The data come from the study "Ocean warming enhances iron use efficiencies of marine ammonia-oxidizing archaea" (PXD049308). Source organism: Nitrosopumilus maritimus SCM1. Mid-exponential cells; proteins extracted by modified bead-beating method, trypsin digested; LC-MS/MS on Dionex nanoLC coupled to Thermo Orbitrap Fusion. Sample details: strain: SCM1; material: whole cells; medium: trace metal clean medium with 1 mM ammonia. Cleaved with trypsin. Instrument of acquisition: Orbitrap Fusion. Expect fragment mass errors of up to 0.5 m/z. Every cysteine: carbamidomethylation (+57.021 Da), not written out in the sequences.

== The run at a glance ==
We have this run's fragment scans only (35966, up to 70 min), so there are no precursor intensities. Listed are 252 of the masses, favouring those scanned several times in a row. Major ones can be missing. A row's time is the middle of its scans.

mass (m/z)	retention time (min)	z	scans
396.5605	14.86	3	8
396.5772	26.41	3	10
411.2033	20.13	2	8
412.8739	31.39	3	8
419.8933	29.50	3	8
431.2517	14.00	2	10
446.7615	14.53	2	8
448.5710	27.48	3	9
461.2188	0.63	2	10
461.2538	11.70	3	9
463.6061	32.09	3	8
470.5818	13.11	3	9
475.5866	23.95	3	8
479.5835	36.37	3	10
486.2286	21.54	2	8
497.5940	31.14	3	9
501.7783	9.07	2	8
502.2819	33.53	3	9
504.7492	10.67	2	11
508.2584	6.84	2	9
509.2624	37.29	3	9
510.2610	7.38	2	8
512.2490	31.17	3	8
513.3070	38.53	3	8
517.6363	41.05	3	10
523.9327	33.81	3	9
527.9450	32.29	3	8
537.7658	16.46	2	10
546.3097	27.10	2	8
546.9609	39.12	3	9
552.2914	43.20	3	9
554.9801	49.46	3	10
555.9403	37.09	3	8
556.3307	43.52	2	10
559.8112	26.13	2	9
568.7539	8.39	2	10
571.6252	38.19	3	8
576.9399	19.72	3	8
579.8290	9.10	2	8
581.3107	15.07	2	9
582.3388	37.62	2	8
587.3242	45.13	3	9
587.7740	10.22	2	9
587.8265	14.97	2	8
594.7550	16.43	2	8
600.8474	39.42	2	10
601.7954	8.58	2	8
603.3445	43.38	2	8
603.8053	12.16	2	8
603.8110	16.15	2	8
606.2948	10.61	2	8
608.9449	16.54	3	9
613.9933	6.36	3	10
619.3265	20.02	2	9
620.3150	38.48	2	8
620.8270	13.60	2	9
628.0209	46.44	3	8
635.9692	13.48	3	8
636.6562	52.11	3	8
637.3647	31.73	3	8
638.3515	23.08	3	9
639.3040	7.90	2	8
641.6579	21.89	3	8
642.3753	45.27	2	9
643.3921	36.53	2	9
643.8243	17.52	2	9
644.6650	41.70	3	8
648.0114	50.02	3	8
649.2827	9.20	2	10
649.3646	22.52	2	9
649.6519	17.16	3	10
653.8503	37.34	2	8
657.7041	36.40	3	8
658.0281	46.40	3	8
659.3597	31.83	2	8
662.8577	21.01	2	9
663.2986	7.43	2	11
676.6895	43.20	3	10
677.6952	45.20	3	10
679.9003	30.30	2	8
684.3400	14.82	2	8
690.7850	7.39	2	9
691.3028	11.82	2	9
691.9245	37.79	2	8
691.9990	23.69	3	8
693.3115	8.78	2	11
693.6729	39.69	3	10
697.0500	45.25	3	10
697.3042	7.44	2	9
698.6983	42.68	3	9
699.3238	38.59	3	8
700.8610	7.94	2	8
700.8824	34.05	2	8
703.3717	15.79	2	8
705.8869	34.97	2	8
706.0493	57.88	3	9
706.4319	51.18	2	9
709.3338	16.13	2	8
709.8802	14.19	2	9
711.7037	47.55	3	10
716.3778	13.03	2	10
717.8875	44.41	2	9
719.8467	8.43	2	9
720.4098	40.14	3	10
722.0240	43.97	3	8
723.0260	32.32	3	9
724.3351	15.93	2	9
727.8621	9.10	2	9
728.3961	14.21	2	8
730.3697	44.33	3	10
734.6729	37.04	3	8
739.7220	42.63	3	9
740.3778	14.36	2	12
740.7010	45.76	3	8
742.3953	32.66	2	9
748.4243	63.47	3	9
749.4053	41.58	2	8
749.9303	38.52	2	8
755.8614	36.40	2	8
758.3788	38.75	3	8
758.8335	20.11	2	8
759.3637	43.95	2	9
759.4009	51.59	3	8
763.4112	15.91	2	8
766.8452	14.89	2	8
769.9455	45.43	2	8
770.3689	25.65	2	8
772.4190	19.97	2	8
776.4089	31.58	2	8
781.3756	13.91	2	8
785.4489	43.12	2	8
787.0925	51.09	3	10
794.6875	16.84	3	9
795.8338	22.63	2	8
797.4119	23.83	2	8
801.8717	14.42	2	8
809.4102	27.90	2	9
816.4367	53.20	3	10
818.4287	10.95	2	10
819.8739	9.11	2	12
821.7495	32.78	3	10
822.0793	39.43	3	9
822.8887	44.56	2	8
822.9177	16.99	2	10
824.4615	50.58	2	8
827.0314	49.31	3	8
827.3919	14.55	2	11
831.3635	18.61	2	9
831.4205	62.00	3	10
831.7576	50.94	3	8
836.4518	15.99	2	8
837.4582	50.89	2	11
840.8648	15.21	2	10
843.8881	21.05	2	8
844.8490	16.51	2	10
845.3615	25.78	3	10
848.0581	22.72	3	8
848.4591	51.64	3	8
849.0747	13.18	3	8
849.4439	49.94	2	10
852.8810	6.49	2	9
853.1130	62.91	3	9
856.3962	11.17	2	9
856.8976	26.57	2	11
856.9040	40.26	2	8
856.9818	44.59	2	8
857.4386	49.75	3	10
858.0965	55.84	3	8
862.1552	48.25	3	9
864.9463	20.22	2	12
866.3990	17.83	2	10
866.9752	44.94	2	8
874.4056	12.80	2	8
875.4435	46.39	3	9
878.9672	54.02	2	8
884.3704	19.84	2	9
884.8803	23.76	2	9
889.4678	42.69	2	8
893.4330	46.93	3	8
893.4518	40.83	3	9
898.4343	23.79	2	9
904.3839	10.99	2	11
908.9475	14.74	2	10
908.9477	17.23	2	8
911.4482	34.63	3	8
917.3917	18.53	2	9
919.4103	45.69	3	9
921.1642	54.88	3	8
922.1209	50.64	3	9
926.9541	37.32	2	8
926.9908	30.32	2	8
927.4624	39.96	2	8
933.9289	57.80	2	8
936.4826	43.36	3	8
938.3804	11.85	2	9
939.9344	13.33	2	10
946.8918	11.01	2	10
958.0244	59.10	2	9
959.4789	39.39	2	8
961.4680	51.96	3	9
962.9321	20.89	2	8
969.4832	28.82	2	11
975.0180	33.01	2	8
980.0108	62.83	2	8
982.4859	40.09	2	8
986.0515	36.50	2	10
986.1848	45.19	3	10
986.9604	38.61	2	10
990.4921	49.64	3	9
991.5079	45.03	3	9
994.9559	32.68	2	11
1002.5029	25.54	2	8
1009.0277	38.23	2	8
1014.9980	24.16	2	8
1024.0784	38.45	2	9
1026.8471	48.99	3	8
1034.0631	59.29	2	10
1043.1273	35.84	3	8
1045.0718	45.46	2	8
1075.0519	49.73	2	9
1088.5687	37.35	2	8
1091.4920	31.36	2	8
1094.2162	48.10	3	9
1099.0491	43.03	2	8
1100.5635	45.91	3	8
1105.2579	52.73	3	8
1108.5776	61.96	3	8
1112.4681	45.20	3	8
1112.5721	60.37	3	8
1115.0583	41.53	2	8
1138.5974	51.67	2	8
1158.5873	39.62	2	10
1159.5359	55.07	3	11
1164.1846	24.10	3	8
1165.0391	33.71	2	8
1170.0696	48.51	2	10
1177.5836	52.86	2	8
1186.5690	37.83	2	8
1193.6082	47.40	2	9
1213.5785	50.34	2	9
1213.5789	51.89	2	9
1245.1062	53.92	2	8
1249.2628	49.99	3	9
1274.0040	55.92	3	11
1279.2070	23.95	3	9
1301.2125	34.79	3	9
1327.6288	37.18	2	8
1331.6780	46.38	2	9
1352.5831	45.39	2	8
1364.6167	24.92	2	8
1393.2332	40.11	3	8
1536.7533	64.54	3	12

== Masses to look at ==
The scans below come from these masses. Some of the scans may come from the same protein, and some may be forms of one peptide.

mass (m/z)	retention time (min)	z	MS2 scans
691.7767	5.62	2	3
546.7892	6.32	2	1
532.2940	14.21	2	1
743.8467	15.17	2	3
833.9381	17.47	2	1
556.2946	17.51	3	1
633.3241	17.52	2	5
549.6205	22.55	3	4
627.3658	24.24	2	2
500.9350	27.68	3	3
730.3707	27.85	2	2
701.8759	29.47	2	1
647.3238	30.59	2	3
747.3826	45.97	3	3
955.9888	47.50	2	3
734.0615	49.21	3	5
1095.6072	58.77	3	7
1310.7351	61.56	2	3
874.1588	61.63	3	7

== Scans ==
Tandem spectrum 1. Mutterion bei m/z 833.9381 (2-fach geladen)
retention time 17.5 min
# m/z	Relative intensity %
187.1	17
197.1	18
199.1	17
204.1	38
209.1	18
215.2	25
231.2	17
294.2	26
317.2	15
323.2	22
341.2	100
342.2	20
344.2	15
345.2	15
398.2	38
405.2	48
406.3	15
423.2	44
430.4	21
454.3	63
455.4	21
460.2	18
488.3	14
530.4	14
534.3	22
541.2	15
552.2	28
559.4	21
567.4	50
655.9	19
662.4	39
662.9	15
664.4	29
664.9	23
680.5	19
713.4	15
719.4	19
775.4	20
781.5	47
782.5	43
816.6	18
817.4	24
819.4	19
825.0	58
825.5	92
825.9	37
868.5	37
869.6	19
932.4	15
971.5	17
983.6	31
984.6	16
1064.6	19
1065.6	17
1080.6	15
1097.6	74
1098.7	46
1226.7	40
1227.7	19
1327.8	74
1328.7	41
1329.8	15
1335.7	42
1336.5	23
Call: EPITENDSTIIIHGK
Probability: 99%
From: Peptidase S8 and S53 subtilisin kexin sedolisin (Nmar_1545, A9A4Y7)
What each peak is:
- y2-NH3, 187.1
- a2, 199.1
- y2, 204.1
- b2-H2O, 209.1
- y3-H2O, 323.2
- y3, 341.2
- b4-H2O, 423.2
- y4, 454.3
- y4 isotope, 455.4
- b5-H2O, 552.2
- y5, 567.4
- y12++, 664.4
- y6, 680.5
- y7, 781.5
- p-H2O++, 825.0
- y8, 868.5
- y8 isotope, 869.6
- y9, 983.6
- y9 isotope, 984.6
- y10-NH3, 1080.6
- y10, 1097.6
- y10 isotope, 1098.7
- y11, 1226.7
- y11 isotope, 1227.7
- y12, 1327.8
- y12 isotope, 1328.7

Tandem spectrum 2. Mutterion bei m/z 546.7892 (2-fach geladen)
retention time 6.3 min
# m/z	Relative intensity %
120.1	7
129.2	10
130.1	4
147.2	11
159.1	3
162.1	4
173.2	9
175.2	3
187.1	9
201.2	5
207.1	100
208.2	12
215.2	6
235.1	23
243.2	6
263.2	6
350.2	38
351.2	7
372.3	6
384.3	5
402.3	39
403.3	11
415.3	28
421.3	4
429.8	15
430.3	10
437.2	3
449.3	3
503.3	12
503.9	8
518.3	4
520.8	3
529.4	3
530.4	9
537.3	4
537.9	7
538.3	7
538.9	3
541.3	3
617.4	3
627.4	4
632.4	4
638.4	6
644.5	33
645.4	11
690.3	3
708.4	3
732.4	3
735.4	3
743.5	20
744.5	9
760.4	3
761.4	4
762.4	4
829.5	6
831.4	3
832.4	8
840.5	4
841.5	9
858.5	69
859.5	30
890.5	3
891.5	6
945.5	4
Call: SFDVNKPGTK
Probability: 99%
From: protein-synthesizing GTPase (Nmar_0072, A9A111)
What each peak is:
- imm(F), 120.1
- y1-H2O, 129.2
- y1, 147.2
- a2, 207.1
- b2, 235.1
- b3, 350.2
- b3 isotope, 351.2
- y7++, 372.3
- y4-H2O, 384.3
- y4, 402.3
- y4 isotope, 403.3
- a4, 421.3
- y8++, 429.8
- b4, 449.3
- y9++, 503.3
- y5, 530.4
- p-H2O++, 537.9
- y6-NH3, 627.4
- y6, 644.5
- y6 isotope, 645.4
- y7, 743.5
- y7 isotope, 744.5
- y8-H2O, 840.5
- y8-NH3, 841.5
- y8, 858.5
- y8 isotope, 859.5

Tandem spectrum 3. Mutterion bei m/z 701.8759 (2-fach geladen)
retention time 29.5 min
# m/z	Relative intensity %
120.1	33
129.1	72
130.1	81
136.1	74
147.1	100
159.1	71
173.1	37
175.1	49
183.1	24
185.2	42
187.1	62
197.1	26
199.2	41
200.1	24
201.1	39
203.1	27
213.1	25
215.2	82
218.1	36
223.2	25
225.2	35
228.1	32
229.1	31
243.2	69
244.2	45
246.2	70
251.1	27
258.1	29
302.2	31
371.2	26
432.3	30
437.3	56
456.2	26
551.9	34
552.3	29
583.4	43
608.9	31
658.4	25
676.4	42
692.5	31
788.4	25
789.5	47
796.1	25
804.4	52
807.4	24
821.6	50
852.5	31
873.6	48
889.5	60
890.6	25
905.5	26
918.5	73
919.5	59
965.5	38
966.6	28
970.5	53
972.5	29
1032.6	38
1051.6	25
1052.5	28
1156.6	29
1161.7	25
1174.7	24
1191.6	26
Call: EIELNAESISGIK
Probability: 90%
From: DUF1059 domain-containing protein (Nmar_0235, A9A303)
What each peak is:
- y1-H2O, 129.1
- y1, 147.1
- a2, 215.2
- b2-H2O, 225.2
- b2, 243.2
- p-H2O++, 692.5
- y8, 804.4
- y9, 918.5

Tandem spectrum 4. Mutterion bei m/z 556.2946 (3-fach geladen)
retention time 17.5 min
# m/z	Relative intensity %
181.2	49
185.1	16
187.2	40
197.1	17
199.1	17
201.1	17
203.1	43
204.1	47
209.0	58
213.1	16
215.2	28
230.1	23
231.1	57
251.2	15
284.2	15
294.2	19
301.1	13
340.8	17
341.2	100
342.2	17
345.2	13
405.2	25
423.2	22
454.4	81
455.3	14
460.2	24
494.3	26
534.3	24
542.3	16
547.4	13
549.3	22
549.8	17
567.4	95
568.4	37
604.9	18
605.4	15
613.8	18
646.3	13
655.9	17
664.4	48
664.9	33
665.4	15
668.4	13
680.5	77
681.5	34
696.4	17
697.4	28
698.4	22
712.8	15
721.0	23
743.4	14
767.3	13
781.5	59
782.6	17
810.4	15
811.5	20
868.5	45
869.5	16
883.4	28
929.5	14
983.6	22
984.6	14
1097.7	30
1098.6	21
The same neutral mass as scan 1, at another charge and at about the same time. Shared peaks include that scan's y3, y4, y5, y6, y7, y8, y9 and y10.
Call: EPITENDSTIIIHGK
Probability: 99%
From: Peptidase S8 and S53 subtilisin kexin sedolisin (Nmar_1545, A9A4Y7)
What each peak is:
- a2, 199.1
- y2, 204.1
- y6++, 340.8
- y3, 341.2
- b4-H2O, 423.2
- y4, 454.4
- y4 isotope, 455.3
- b9++, 494.3
- y10++ or y5-H2O, 549.3
- y5, 567.4
- y5 isotope, 568.4
- y11++, 613.8
- y6, 680.5
- y6 isotope, 681.5
- y13++, 721.0
- y7, 781.5
- y7 isotope, 782.6
- y8, 868.5
- y8 isotope, 869.5
- y9, 983.6
- y9 isotope, 984.6
- y10, 1097.7
- y10 isotope, 1098.6

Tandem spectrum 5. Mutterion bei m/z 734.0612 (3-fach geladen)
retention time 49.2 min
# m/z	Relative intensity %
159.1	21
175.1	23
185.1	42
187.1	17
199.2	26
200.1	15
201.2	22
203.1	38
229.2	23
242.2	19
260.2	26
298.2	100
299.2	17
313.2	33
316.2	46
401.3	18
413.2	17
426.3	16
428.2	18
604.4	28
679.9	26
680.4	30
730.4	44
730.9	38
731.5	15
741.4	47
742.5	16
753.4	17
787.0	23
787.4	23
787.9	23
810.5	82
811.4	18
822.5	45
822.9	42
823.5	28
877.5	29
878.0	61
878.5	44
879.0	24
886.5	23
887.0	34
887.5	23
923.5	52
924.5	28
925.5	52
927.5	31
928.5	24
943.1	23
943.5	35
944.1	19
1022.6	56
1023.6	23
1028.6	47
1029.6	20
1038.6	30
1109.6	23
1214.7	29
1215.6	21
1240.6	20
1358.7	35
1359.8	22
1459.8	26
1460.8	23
Call: TTLIQALTGSWTSVHSQELK
Probability: 99%
From: protein-synthesizing GTPase (Nmar_0072, A9A111)
What each peak is:
- imm(W), 159.1
- a2, 175.1
- b2-H2O, 185.1
- b2, 203.1
- y2-H2O, 242.2
- y2, 260.2
- b3-H2O, 298.2
- b3, 316.2
- a4, 401.3
- y5, 604.4
- y12++, 679.9
- y13++ or b14++, 730.4
- y6 or b7, 741.4
- y14++, 787.0
- y15++, 822.5
- y16-H2O++, 877.5
- y16++, 886.5
- y8, 927.5
- y8 isotope, 928.5
- y17++, 943.1
- y9, 1028.6
- y9 isotope, 1029.6
- y10, 1214.7
- y10 isotope, 1215.6
- y12, 1358.7
- y12 isotope, 1359.8
- y13 or b14, 1459.8

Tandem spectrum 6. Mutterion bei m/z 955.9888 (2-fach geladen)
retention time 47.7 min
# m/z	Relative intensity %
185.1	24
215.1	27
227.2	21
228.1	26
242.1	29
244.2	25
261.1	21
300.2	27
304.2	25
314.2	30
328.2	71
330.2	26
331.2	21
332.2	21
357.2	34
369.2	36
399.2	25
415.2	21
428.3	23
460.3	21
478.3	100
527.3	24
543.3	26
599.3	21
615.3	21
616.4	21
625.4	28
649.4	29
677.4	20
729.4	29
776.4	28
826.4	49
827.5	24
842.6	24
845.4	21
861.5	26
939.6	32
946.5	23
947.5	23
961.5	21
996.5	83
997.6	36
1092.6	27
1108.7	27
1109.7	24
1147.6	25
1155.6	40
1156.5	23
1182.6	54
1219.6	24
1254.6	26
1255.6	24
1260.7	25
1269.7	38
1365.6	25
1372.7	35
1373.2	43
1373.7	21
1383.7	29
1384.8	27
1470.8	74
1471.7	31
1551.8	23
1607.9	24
Call: VDIISNSWGISNFPSFK
Probability: 99%
From: Peptidase S8 and S53 subtilisin kexin sedolisin (Nmar_1545, A9A4Y7)
What each peak is:
- b2, 215.1
- a3, 300.2
- b3, 328.2
- y4-H2O, 460.3
- y4, 478.3
- y5 or b6-NH3, 625.4
- b7, 729.4
- y7, 826.4
- y7 isotope, 827.5
- y8, 939.6
- y9, 996.5
- y9 isotope, 997.6
- b11-NH3, 1155.6
- b11-NH3 isotope, 1156.5
- y10, 1182.6
- y11, 1269.7
- y12, 1383.7
- y12 isotope, 1384.8
- y13, 1470.8
- y13 isotope, 1471.7

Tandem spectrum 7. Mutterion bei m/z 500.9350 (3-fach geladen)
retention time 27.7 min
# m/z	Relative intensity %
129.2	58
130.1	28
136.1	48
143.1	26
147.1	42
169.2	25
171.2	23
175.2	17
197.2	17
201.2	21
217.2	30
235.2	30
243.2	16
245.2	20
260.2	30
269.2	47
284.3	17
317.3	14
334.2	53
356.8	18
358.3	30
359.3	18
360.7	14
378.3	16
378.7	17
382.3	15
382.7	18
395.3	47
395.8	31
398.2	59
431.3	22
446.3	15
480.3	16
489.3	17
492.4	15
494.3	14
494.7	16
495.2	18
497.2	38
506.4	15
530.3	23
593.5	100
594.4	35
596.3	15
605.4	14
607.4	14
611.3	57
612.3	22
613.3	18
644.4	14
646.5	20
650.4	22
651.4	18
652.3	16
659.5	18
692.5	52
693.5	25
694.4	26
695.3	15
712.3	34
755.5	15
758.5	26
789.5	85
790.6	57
Call: MHEVNTPVSFVIK
Probability: 99%
From: Peptidase S8 and S53 subtilisin kexin sedolisin (Nmar_1545, A9A4Y7)
What each peak is:
- y1-H2O, 129.2
- y1, 147.1
- y2-NH3, 243.2
- y2, 260.2
- b2, 269.2
- b6++, 356.8
- y3, 359.3
- y7++, 395.3
- b3, 398.2
- p-H2O+++, 495.2
- b4, 497.2
- y4, 506.4
- y5, 593.5
- y5 isotope, 594.4
- b5, 611.3
- b5 isotope, 612.3
- y6, 692.5
- y6 isotope, 693.5
- b6-H2O, 694.4
- b6-H2O isotope, 695.3
- b6, 712.3
- y7, 789.5

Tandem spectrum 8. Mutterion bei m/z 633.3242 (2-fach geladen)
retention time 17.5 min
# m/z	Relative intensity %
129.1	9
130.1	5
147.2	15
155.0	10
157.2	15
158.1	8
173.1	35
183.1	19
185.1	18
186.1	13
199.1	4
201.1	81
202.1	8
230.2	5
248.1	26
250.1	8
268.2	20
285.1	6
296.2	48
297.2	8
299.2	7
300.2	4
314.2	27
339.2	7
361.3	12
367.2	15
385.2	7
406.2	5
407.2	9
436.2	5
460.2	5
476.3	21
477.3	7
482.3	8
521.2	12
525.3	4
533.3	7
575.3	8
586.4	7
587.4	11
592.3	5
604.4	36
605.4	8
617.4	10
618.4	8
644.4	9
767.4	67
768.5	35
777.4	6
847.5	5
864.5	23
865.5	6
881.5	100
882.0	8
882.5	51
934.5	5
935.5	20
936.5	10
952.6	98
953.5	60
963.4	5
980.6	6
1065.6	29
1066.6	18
Call: EALANYQDITK
Probability: 99%
From: protein-synthesizing GTPase (Nmar_0072, A9A111)
What each peak is:
- y1-H2O, 129.1
- y1, 147.2
- a2, 173.1
- b2-H2O, 183.1
- b2, 201.1
- y2-H2O, 230.2
- y2, 248.1
- b3-H2O, 296.2
- b3, 314.2
- y3, 361.3
- b4-H2O, 367.2
- b4, 385.2
- y4, 476.3
- y4 isotope, 477.3
- b5-NH3, 482.3
- y9++, 533.3
- y5-H2O, 586.4
- y5-NH3, 587.4
- y5, 604.4
- y5 isotope, 605.4
- b6-H2O, 644.4
- y6, 767.4
- y6 isotope, 768.5
- y7-NH3, 864.5
- y7-NH3 isotope, 865.5
- y7, 881.5
- y8-H2O, 934.5
- y8-NH3, 935.5
- y8-NH3 isotope, 936.5
- y8, 952.6
- y8 isotope, 953.5
- y9, 1065.6
- y9 isotope, 1066.6

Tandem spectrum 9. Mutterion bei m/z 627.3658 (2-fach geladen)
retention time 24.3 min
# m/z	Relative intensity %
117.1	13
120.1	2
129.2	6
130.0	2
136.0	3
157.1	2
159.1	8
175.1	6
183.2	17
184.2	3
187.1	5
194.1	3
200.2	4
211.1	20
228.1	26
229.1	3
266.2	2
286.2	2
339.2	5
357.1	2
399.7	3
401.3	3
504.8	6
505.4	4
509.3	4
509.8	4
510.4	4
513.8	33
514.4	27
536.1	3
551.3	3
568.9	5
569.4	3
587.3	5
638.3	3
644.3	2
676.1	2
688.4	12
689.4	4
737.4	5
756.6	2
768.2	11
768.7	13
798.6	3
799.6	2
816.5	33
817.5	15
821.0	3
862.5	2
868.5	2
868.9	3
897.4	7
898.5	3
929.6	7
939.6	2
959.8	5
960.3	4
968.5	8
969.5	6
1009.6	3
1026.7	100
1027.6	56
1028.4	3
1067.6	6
Call: VQPIQTGELLR
Probability: 99%
From: protein-synthesizing GTPase (Nmar_0072, A9A111)
What each peak is:
- y1-H2O, 157.1
- y1, 175.1
- a2, 200.2
- b2-NH3, 211.1
- b2, 228.1
- y3, 401.3
- y9++, 513.8
- y5-H2O, 569.4
- y5, 587.3
- y6, 688.4
- y6 isotope, 689.4
- y7, 816.5
- y7 isotope, 817.5
- y8, 929.6
- y9-NH3, 1009.6
- y9, 1026.7
- y9 isotope, 1027.6

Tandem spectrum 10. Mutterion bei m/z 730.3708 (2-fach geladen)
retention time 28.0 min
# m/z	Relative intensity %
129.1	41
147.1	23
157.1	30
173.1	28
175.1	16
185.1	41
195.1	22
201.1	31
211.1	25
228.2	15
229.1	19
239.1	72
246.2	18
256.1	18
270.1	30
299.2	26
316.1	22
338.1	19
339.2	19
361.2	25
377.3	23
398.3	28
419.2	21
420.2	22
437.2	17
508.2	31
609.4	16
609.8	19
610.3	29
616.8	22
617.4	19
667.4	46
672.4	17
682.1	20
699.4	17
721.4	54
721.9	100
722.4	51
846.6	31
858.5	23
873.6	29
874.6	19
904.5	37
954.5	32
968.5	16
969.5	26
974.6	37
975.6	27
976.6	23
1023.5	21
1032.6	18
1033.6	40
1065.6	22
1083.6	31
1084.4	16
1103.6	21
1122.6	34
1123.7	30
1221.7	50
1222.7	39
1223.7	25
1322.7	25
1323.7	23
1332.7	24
Call: HTVVASEMIDMVK
Probability: 99%
From: Agmatinase (Nmar_0925, A9A2B0)
What each peak is:
- y1-H2O, 129.1
- y1, 147.1
- a2, 211.1
- y2-H2O, 228.2
- y2-NH3, 229.1
- b2, 239.1
- y2, 246.2
- b3, 338.1
- y3, 377.3
- b4-H2O, 419.2
- b4, 437.2
- b5, 508.2
- p-H2O++, 721.4
- b9, 968.5
- y9, 1023.5
- b10-H2O, 1065.6
- b10, 1083.6
- b10 isotope, 1084.4
- y10, 1122.6
- y10 isotope, 1123.7
- y11, 1221.7
- y11 isotope, 1222.7
- y12, 1322.7
- y12 isotope, 1323.7

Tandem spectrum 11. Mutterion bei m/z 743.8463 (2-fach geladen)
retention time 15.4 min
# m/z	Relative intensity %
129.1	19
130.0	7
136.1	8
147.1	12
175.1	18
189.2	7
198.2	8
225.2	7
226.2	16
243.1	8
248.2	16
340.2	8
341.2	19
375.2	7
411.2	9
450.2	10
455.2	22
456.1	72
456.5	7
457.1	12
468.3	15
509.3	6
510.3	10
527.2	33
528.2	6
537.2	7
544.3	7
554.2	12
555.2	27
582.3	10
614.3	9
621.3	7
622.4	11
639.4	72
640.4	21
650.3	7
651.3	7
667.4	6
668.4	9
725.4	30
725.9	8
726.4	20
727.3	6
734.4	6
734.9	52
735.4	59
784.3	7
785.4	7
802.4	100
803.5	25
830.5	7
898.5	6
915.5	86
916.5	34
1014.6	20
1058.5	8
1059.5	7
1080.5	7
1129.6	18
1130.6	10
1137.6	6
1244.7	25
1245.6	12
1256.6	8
Call: QNDDVLYGNGYTK
Probability: 99%
From: Peptidase S8 and S53 subtilisin kexin sedolisin (Nmar_1545, A9A4Y7)
What each peak is:
- y1-H2O, 129.1
- imm(Y), 136.1
- y1, 147.1
- b2-H2O, 225.2
- b2-NH3, 226.2
- b2, 243.1
- y2, 248.2
- b3-H2O, 340.2
- b3-NH3, 341.2
- y3, 411.2
- y4-H2O, 450.2
- b4-H2O, 455.2
- b4-NH3, 456.1
- y4, 468.3
- a5, 544.3
- b5-H2O, 554.2
- b5-NH3, 555.2
- y5, 582.3
- y6-H2O, 621.3
- y6, 639.4
- y6 isotope, 640.4
- b6-H2O, 667.4
- b6-NH3, 668.4
- p-H2O++, 734.9
- y7-H2O, 784.3
- y7, 802.4
- y7 isotope, 803.5
- b7-H2O, 830.5
- y8-NH3, 898.5
- y8, 915.5
- y8 isotope, 916.5
- y9, 1014.6
- b10-H2O, 1058.5
- y10, 1129.6
- y10 isotope, 1130.6
- y11, 1244.7
- y11 isotope, 1245.6

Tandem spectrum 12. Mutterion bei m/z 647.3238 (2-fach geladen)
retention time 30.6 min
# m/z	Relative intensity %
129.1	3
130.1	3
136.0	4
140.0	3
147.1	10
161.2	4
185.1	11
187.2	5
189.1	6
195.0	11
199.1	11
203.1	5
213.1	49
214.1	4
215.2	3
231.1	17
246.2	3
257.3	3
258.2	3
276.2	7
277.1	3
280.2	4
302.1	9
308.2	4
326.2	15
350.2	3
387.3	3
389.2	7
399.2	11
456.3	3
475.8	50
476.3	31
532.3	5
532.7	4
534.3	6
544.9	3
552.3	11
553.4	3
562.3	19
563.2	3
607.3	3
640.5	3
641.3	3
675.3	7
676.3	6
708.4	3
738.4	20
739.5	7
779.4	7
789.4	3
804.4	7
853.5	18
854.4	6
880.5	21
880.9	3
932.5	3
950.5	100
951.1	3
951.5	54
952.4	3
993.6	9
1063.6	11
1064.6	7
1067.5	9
Call: ETLPDWYIEK
Probability: 99%
From: protein-synthesizing GTPase (Nmar_0072, A9A111)
What each peak is:
- y1-H2O, 129.1
- imm(Y), 136.0
- y1, 147.1
- a2, 203.1
- b2-H2O, 213.1
- b2, 231.1
- y2-H2O, 258.2
- y2, 276.2
- b3-H2O, 326.2
- y3, 389.2
- y7++, 475.8
- y8++, 532.3
- y4-H2O, 534.3
- y4, 552.3
- y4 isotope, 553.4
- y5, 738.4
- y5 isotope, 739.5
- y6, 853.5
- y6 isotope, 854.4
- y7-H2O, 932.5
- y7, 950.5
- y8, 1063.6
- y8 isotope, 1064.6

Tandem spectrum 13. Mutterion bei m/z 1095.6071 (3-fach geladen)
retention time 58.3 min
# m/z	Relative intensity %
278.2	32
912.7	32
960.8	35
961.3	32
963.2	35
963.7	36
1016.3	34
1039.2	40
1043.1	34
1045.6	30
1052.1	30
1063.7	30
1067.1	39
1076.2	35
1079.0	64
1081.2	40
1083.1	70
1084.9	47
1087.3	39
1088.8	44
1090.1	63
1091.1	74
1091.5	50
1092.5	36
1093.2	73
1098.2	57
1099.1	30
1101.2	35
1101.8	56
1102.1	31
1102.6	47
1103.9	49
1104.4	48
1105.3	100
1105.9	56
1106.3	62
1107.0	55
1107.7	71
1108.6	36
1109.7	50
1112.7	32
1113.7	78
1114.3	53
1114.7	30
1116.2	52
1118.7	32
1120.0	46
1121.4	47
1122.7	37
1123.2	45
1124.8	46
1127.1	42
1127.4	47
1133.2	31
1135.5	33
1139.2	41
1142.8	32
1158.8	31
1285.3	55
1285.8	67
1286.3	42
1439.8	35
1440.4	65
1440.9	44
Call: NYEPLVTEITSLGTAAGIVESVKPGGLVAIGTK
Probability: 60%
From: protein-synthesizing GTPase (Nmar_0072, A9A111), if the peptide is right
What each peak is:
- b2, 278.2
- y10, 912.7
- y21++, 963.2
- y32-NH3+++ or y32-H2O+++, 1052.1
- y24++, 1113.7
- b22++, 1123.2
- y27++, 1285.3
- y30++, 1439.8

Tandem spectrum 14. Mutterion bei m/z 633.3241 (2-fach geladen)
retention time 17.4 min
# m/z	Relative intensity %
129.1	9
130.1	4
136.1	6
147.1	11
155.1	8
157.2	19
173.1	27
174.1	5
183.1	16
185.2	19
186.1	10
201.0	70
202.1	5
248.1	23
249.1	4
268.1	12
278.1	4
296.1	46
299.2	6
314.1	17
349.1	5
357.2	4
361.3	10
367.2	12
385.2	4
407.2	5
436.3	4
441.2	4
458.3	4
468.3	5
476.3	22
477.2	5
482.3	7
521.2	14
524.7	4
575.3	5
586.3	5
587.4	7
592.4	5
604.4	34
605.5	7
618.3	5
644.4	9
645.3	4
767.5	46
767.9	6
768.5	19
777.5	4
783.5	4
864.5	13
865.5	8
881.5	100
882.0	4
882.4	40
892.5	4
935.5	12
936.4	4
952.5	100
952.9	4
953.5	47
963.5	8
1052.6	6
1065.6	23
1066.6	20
The same precursor as scan 8 and at about the same time. Shared peaks include scan 8's y2, y3, y4, y5, y6, y7, y8 and y9.
Call: EALANYQDITK
Probability: 99%
From: protein-synthesizing GTPase (Nmar_0072, A9A111)
What each peak is:
- y1-H2O, 129.1
- imm(Y), 136.1
- y1, 147.1
- a2, 173.1
- b2-H2O, 183.1
- b2, 201.0
- y2, 248.1
- b3-H2O, 296.1
- b3, 314.1
- a4, 357.2
- y3, 361.3
- b4-H2O, 367.2
- b4, 385.2
- y4-H2O, 458.3
- y4, 476.3
- y4 isotope, 477.2
- b5-NH3, 482.3
- y5-H2O, 586.3
- y5-NH3, 587.4
- y5, 604.4
- y5 isotope, 605.5
- b6-H2O, 644.4
- y6, 767.5
- y7-NH3, 864.5
- y7-NH3 isotope, 865.5
- y7, 881.5
- y8-NH3, 935.5
- y8-NH3 isotope, 936.4
- y8, 952.5
- y9, 1065.6

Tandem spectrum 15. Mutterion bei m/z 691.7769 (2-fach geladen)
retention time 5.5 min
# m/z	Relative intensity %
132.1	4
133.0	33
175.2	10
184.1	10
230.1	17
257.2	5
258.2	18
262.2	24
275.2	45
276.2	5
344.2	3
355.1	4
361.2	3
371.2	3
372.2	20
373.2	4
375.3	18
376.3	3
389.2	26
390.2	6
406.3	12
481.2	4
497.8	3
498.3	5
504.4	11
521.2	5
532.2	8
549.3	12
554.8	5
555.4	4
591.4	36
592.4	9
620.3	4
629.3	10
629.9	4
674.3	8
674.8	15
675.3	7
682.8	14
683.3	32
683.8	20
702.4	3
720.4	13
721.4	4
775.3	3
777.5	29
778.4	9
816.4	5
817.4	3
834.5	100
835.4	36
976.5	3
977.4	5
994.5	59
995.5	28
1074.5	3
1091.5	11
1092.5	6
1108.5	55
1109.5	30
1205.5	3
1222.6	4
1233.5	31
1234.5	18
Call: CNNCGGESELSR
Probability: 99%
From: protein-synthesizing GTPase (Nmar_0072, A9A111)
What each peak is:
- a1, 133.0
- y1, 175.2
- b2-H2O, 257.2
- b2-NH3, 258.2
- y2, 262.2
- b2, 275.2
- a3, 361.2
- b3-H2O, 371.2
- b3-NH3, 372.2
- b3-NH3 isotope, 373.2
- y3, 375.3
- y3 isotope, 376.3
- b3, 389.2
- b3 isotope, 390.2
- y9++, 497.8
- y4, 504.4
- a4, 521.2
- b4-NH3, 532.2
- b4, 549.3
- y10++, 554.8
- y5, 591.4
- y5 isotope, 592.4
- p-H2O++, 682.8
- y6-H2O, 702.4
- y6, 720.4
- y6 isotope, 721.4
- b7-NH3, 775.3
- y7, 777.5
- y7 isotope, 778.4
- y8-H2O, 816.4
- y8, 834.5
- y8 isotope, 835.4
- y9-H2O, 976.5
- y9-NH3, 977.4
- y9, 994.5
- y9 isotope, 995.5
- y10-NH3, 1091.5
- y10-NH3 isotope, 1092.5
- y10, 1108.5
- y10 isotope, 1109.5
- y11-NH3, 1205.5
- y11, 1222.6

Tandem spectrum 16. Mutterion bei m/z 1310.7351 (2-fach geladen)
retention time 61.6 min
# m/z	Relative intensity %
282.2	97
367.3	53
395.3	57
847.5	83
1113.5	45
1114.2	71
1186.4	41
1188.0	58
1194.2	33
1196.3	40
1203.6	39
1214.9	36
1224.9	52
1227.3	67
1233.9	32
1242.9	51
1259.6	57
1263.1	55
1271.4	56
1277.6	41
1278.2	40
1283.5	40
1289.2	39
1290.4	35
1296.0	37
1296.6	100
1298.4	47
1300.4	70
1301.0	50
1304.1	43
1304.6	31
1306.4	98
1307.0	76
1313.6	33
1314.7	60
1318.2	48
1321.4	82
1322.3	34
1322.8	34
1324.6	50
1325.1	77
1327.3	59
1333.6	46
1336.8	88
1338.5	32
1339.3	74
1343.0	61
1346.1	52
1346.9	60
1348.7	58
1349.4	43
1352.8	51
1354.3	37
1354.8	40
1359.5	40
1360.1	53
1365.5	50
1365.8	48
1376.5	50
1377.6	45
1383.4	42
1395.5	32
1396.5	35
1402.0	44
Call: APIIPISAQSGLNVDALIGSIESNIK
Probability: 60%
From: protein-synthesizing GTPase (Nmar_0072, A9A111), if the peptide is right
What each peak is:
- b3, 282.2
- b4, 395.3
- y8, 847.5
- y12, 1259.6

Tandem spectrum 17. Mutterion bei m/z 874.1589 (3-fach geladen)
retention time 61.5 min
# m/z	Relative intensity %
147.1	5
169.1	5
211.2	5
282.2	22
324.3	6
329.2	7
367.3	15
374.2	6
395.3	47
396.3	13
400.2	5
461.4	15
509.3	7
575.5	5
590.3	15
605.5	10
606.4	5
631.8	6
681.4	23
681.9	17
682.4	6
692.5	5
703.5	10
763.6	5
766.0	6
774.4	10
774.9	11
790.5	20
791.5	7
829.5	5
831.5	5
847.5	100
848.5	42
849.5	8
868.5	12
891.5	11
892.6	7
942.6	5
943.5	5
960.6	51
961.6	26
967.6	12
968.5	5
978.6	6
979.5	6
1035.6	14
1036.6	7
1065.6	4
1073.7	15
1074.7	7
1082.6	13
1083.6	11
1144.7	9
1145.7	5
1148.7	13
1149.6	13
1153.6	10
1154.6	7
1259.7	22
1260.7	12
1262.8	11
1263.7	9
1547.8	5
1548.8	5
Call: APIIPISAQSGLNVDALIGSIESNIK
Probability: 99%
From: protein-synthesizing GTPase (Nmar_0072, A9A111)
What each peak is:
- y1, 147.1
- b2, 169.1
- b3, 282.2
- a4, 367.3
- y3, 374.2
- b4, 395.3
- b4 isotope, 396.3
- y4, 461.4
- y5, 590.3
- b6, 605.5
- b6 isotope, 606.4
- b13++, 631.8
- b14++, 681.4
- b7, 692.5
- y6, 703.5
- b8, 763.6
- b16++, 774.9
- y7, 790.5
- y7 isotope, 791.5
- y8-H2O, 829.5
- y8, 847.5
- y8 isotope, 848.5
- p-H2O+++, 868.5
- b9, 891.5
- b9 isotope, 892.6
- y9-H2O, 942.6
- y9-NH3, 943.5
- y9, 960.6
- b10, 978.6
- b11, 1035.6
- b11 isotope, 1036.6
- y21++, 1065.6
- y10, 1073.7
- y10 isotope, 1074.7
- y11, 1144.7
- y11 isotope, 1145.7
- b12, 1148.7
- y12, 1259.7
- y12 isotope, 1260.7
- b13, 1262.8
- b13 isotope, 1263.7
- b16, 1547.8
- b16 isotope, 1548.8

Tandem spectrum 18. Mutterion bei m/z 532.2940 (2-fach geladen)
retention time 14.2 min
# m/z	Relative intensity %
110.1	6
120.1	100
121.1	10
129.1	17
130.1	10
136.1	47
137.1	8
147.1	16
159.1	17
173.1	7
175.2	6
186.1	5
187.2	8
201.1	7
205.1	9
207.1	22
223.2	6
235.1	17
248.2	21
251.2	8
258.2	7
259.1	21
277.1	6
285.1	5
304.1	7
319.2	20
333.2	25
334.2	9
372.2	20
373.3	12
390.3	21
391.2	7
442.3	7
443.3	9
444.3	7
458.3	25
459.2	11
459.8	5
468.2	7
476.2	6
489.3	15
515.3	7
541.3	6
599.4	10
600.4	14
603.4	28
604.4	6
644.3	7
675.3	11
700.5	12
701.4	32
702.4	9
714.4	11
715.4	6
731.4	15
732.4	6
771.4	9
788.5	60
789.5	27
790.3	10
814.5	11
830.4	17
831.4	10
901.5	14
Call: YSITGVAPGAK
Probability: 99%
From: Peptidase S8 and S53 subtilisin kexin sedolisin (Nmar_1545, A9A4Y7)
What each peak is:
- y1-H2O, 129.1
- y1, 147.1
- y2-NH3, 201.1
- a2, 223.2
- b2, 251.2
- y3-NH3, 258.2
- y4, 372.2
- y5, 443.3
- y7, 599.4
- b6-H2O, 603.4
- b6-H2O isotope, 604.4
- y8, 700.5
- b8-H2O, 771.4

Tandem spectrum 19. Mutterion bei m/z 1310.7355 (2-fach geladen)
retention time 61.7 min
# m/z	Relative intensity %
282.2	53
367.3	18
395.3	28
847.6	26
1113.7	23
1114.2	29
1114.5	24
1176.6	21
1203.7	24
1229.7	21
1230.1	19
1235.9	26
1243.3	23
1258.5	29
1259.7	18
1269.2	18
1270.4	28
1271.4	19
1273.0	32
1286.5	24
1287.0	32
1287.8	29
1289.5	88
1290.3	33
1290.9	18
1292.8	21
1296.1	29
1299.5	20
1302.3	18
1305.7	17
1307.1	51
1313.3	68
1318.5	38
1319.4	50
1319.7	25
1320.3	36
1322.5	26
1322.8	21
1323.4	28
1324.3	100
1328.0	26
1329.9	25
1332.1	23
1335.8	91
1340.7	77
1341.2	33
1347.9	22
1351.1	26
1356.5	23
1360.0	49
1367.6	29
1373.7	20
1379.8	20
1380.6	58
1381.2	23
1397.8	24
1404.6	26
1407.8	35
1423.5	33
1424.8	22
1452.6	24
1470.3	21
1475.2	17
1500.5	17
Same neutral mass as scan 17, in a different charge state and at about the same time. The peaks in common include scan 17's b3, b4, y8 and y12.
Call: APIIPISAQSGLNVDALIGSIESNIK
Probability: 60%
From: protein-synthesizing GTPase (Nmar_0072, A9A111), if the peptide is right
What each peak is:
- b3, 282.2
- a4, 367.3
- b4, 395.3
- y8, 847.6
- y22++, 1113.7
- y12, 1259.7

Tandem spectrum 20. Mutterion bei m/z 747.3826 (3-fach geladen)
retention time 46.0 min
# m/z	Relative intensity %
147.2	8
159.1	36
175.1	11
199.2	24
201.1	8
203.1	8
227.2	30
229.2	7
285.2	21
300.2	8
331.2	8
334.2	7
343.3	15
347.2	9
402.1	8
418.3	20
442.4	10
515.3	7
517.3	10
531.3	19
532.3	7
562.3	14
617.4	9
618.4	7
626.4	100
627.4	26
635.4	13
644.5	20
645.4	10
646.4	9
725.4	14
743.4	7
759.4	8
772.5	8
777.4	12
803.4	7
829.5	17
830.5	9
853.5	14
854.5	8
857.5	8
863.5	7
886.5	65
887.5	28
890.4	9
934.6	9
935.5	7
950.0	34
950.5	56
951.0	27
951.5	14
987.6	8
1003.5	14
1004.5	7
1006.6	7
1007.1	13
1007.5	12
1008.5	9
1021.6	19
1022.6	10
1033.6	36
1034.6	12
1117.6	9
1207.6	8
Call: LPSHSLPMASWFGGQLIAGDR
Probability: 99%
From: Peptidase S8 and S53 subtilisin kexin sedolisin (Nmar_1545, A9A4Y7)
What each peak is:
- imm(W), 159.1
- y1, 175.1
- y3, 347.2
- y4, 418.3
- y10++, 517.3
- y5, 531.3
- y5 isotope, 532.3
- b6-H2O, 617.4
- y6-H2O, 626.4
- b6, 635.4
- y6, 644.5
- y6 isotope, 645.4
- y7, 772.5
- y15++, 803.4
- y8, 829.5
- y8 isotope, 830.5
- b8, 863.5
- y9, 886.5
- y9 isotope, 887.5
- b9, 934.6
- b9 isotope, 935.5
- b10-H2O, 1003.5
- b10-H2O isotope, 1004.5
- y19-H2O++, 1006.6
- b10, 1021.6
- b10 isotope, 1022.6
- y10 or b20++, 1033.6
- b11, 1207.6

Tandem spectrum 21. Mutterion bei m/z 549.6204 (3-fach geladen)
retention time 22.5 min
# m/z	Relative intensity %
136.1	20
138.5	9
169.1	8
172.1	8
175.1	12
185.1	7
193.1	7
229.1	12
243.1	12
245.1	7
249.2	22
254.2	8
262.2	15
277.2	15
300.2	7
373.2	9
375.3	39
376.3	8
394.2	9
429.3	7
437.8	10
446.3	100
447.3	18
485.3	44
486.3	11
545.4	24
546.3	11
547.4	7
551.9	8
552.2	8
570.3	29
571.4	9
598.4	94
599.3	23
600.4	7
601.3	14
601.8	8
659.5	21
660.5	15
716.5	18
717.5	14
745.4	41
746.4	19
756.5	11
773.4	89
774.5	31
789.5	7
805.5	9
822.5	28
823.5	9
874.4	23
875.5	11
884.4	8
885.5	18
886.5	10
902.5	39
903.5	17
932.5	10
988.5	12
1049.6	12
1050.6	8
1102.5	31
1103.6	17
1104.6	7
Call: RPACIFEGGNVALSR
Probability: 99%
From: protein-synthesizing GTPase (Nmar_0072, A9A111)
What each peak is:
- y1, 175.1
- b4++, 243.1
- y2-NH3, 245.1
- b2, 254.2
- y2, 262.2
- b6++, 373.2
- y3, 375.3
- y3 isotope, 376.3
- b7++, 437.8
- y4, 446.3
- y4 isotope, 447.3
- b4, 485.3
- b4 isotope, 486.3
- y5, 545.4
- y5 isotope, 546.3
- b10++, 551.9
- a5, 570.3
- b5, 598.4
- b5 isotope, 599.3
- b11++, 601.3
- y6, 659.5
- y7, 716.5
- b6, 745.4
- b6 isotope, 746.4
- y8, 773.4
- y8 isotope, 774.5
- b7, 874.4
- b7 isotope, 875.5
- y9-H2O, 884.4
- y9-NH3, 885.5
- y9-NH3 isotope, 886.5
- y9, 902.5
- y9 isotope, 903.5
- b9, 988.5
- y10, 1049.6
- y10 isotope, 1050.6
- b10, 1102.5
- b10 isotope, 1103.6

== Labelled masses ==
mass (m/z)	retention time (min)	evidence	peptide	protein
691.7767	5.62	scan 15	CNNCGGESELSR	protein-synthesizing GTPase (A9A111)
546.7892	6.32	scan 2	SFDVNKPGTK	protein-synthesizing GTPase (A9A111)
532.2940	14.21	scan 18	YSITGVAPGAK	Peptidase S8 and S53 subtilisin kexin sedolisin (A9A4Y7)
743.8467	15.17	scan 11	QNDDVLYGNGYTK	Peptidase S8 and S53 subtilisin kexin sedolisin (A9A4Y7)
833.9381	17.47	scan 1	EPITENDSTIIIHGK	Peptidase S8 and S53 subtilisin kexin sedolisin (A9A4Y7)
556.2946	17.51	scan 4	EPITENDSTIIIHGK	Peptidase S8 and S53 subtilisin kexin sedolisin (A9A4Y7)
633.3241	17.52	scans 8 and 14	EALANYQDITK	protein-synthesizing GTPase (A9A111)
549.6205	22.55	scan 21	RPACIFEGGNVALSR	protein-synthesizing GTPase (A9A111)
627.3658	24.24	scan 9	VQPIQTGELLR	protein-synthesizing GTPase (A9A111)
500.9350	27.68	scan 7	MHEVNTPVSFVIK	Peptidase S8 and S53 subtilisin kexin sedolisin (A9A4Y7)
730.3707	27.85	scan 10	HTVVASEMIDMVK	Agmatinase (A9A2B0)
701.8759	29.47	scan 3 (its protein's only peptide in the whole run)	EIELNAESISGIK	DUF1059 domain-containing protein (A9A303) (rests on one peptide)
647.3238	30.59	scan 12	ETLPDWYIEK	protein-synthesizing GTPase (A9A111)
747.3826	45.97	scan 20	LPSHSLPMASWFGGQLIAGDR	Peptidase S8 and S53 subtilisin kexin sedolisin (A9A4Y7)
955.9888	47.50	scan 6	VDIISNSWGISNFPSFK	Peptidase S8 and S53 subtilisin kexin sedolisin (A9A4Y7)
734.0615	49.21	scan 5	TTLIQALTGSWTSVHSQELK	protein-synthesizing GTPase (A9A111)
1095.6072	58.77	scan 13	NYEPLVTEITSLGTAAGIVESVKPGGLVAIGTK (uncertain)	protein-synthesizing GTPase (A9A111), if the peptide is right
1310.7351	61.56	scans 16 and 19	APIIPISAQSGLNVDALIGSIESNIK (uncertain)	protein-synthesizing GTPase (A9A111), if the peptide is right
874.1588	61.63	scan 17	APIIPISAQSGLNVDALIGSIESNIK	protein-synthesizing GTPase (A9A111)

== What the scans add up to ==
- Scans 1, 4, 6, 7, 11, 18 and 20: 6 peptides of Peptidase S8 and S53 subtilisin kexin sedolisin (Nmar_1545, A9A4Y7). These scans cover residues 449-459, 496-512, 750-770 and 1013-1053 of its 1269 residues.
- Scans 2, 5, 8, 9, 12, 14, 15, 17 and 21: 8 peptides of protein-synthesizing GTPase (Nmar_0072, A9A111). These scans cover residues 5-14, 34-53, 85-96, 167-177, 187-212, 229-238, 355-365 and 391-405 of its 420 residues. Scans 13, 16 and 19 may belong here too.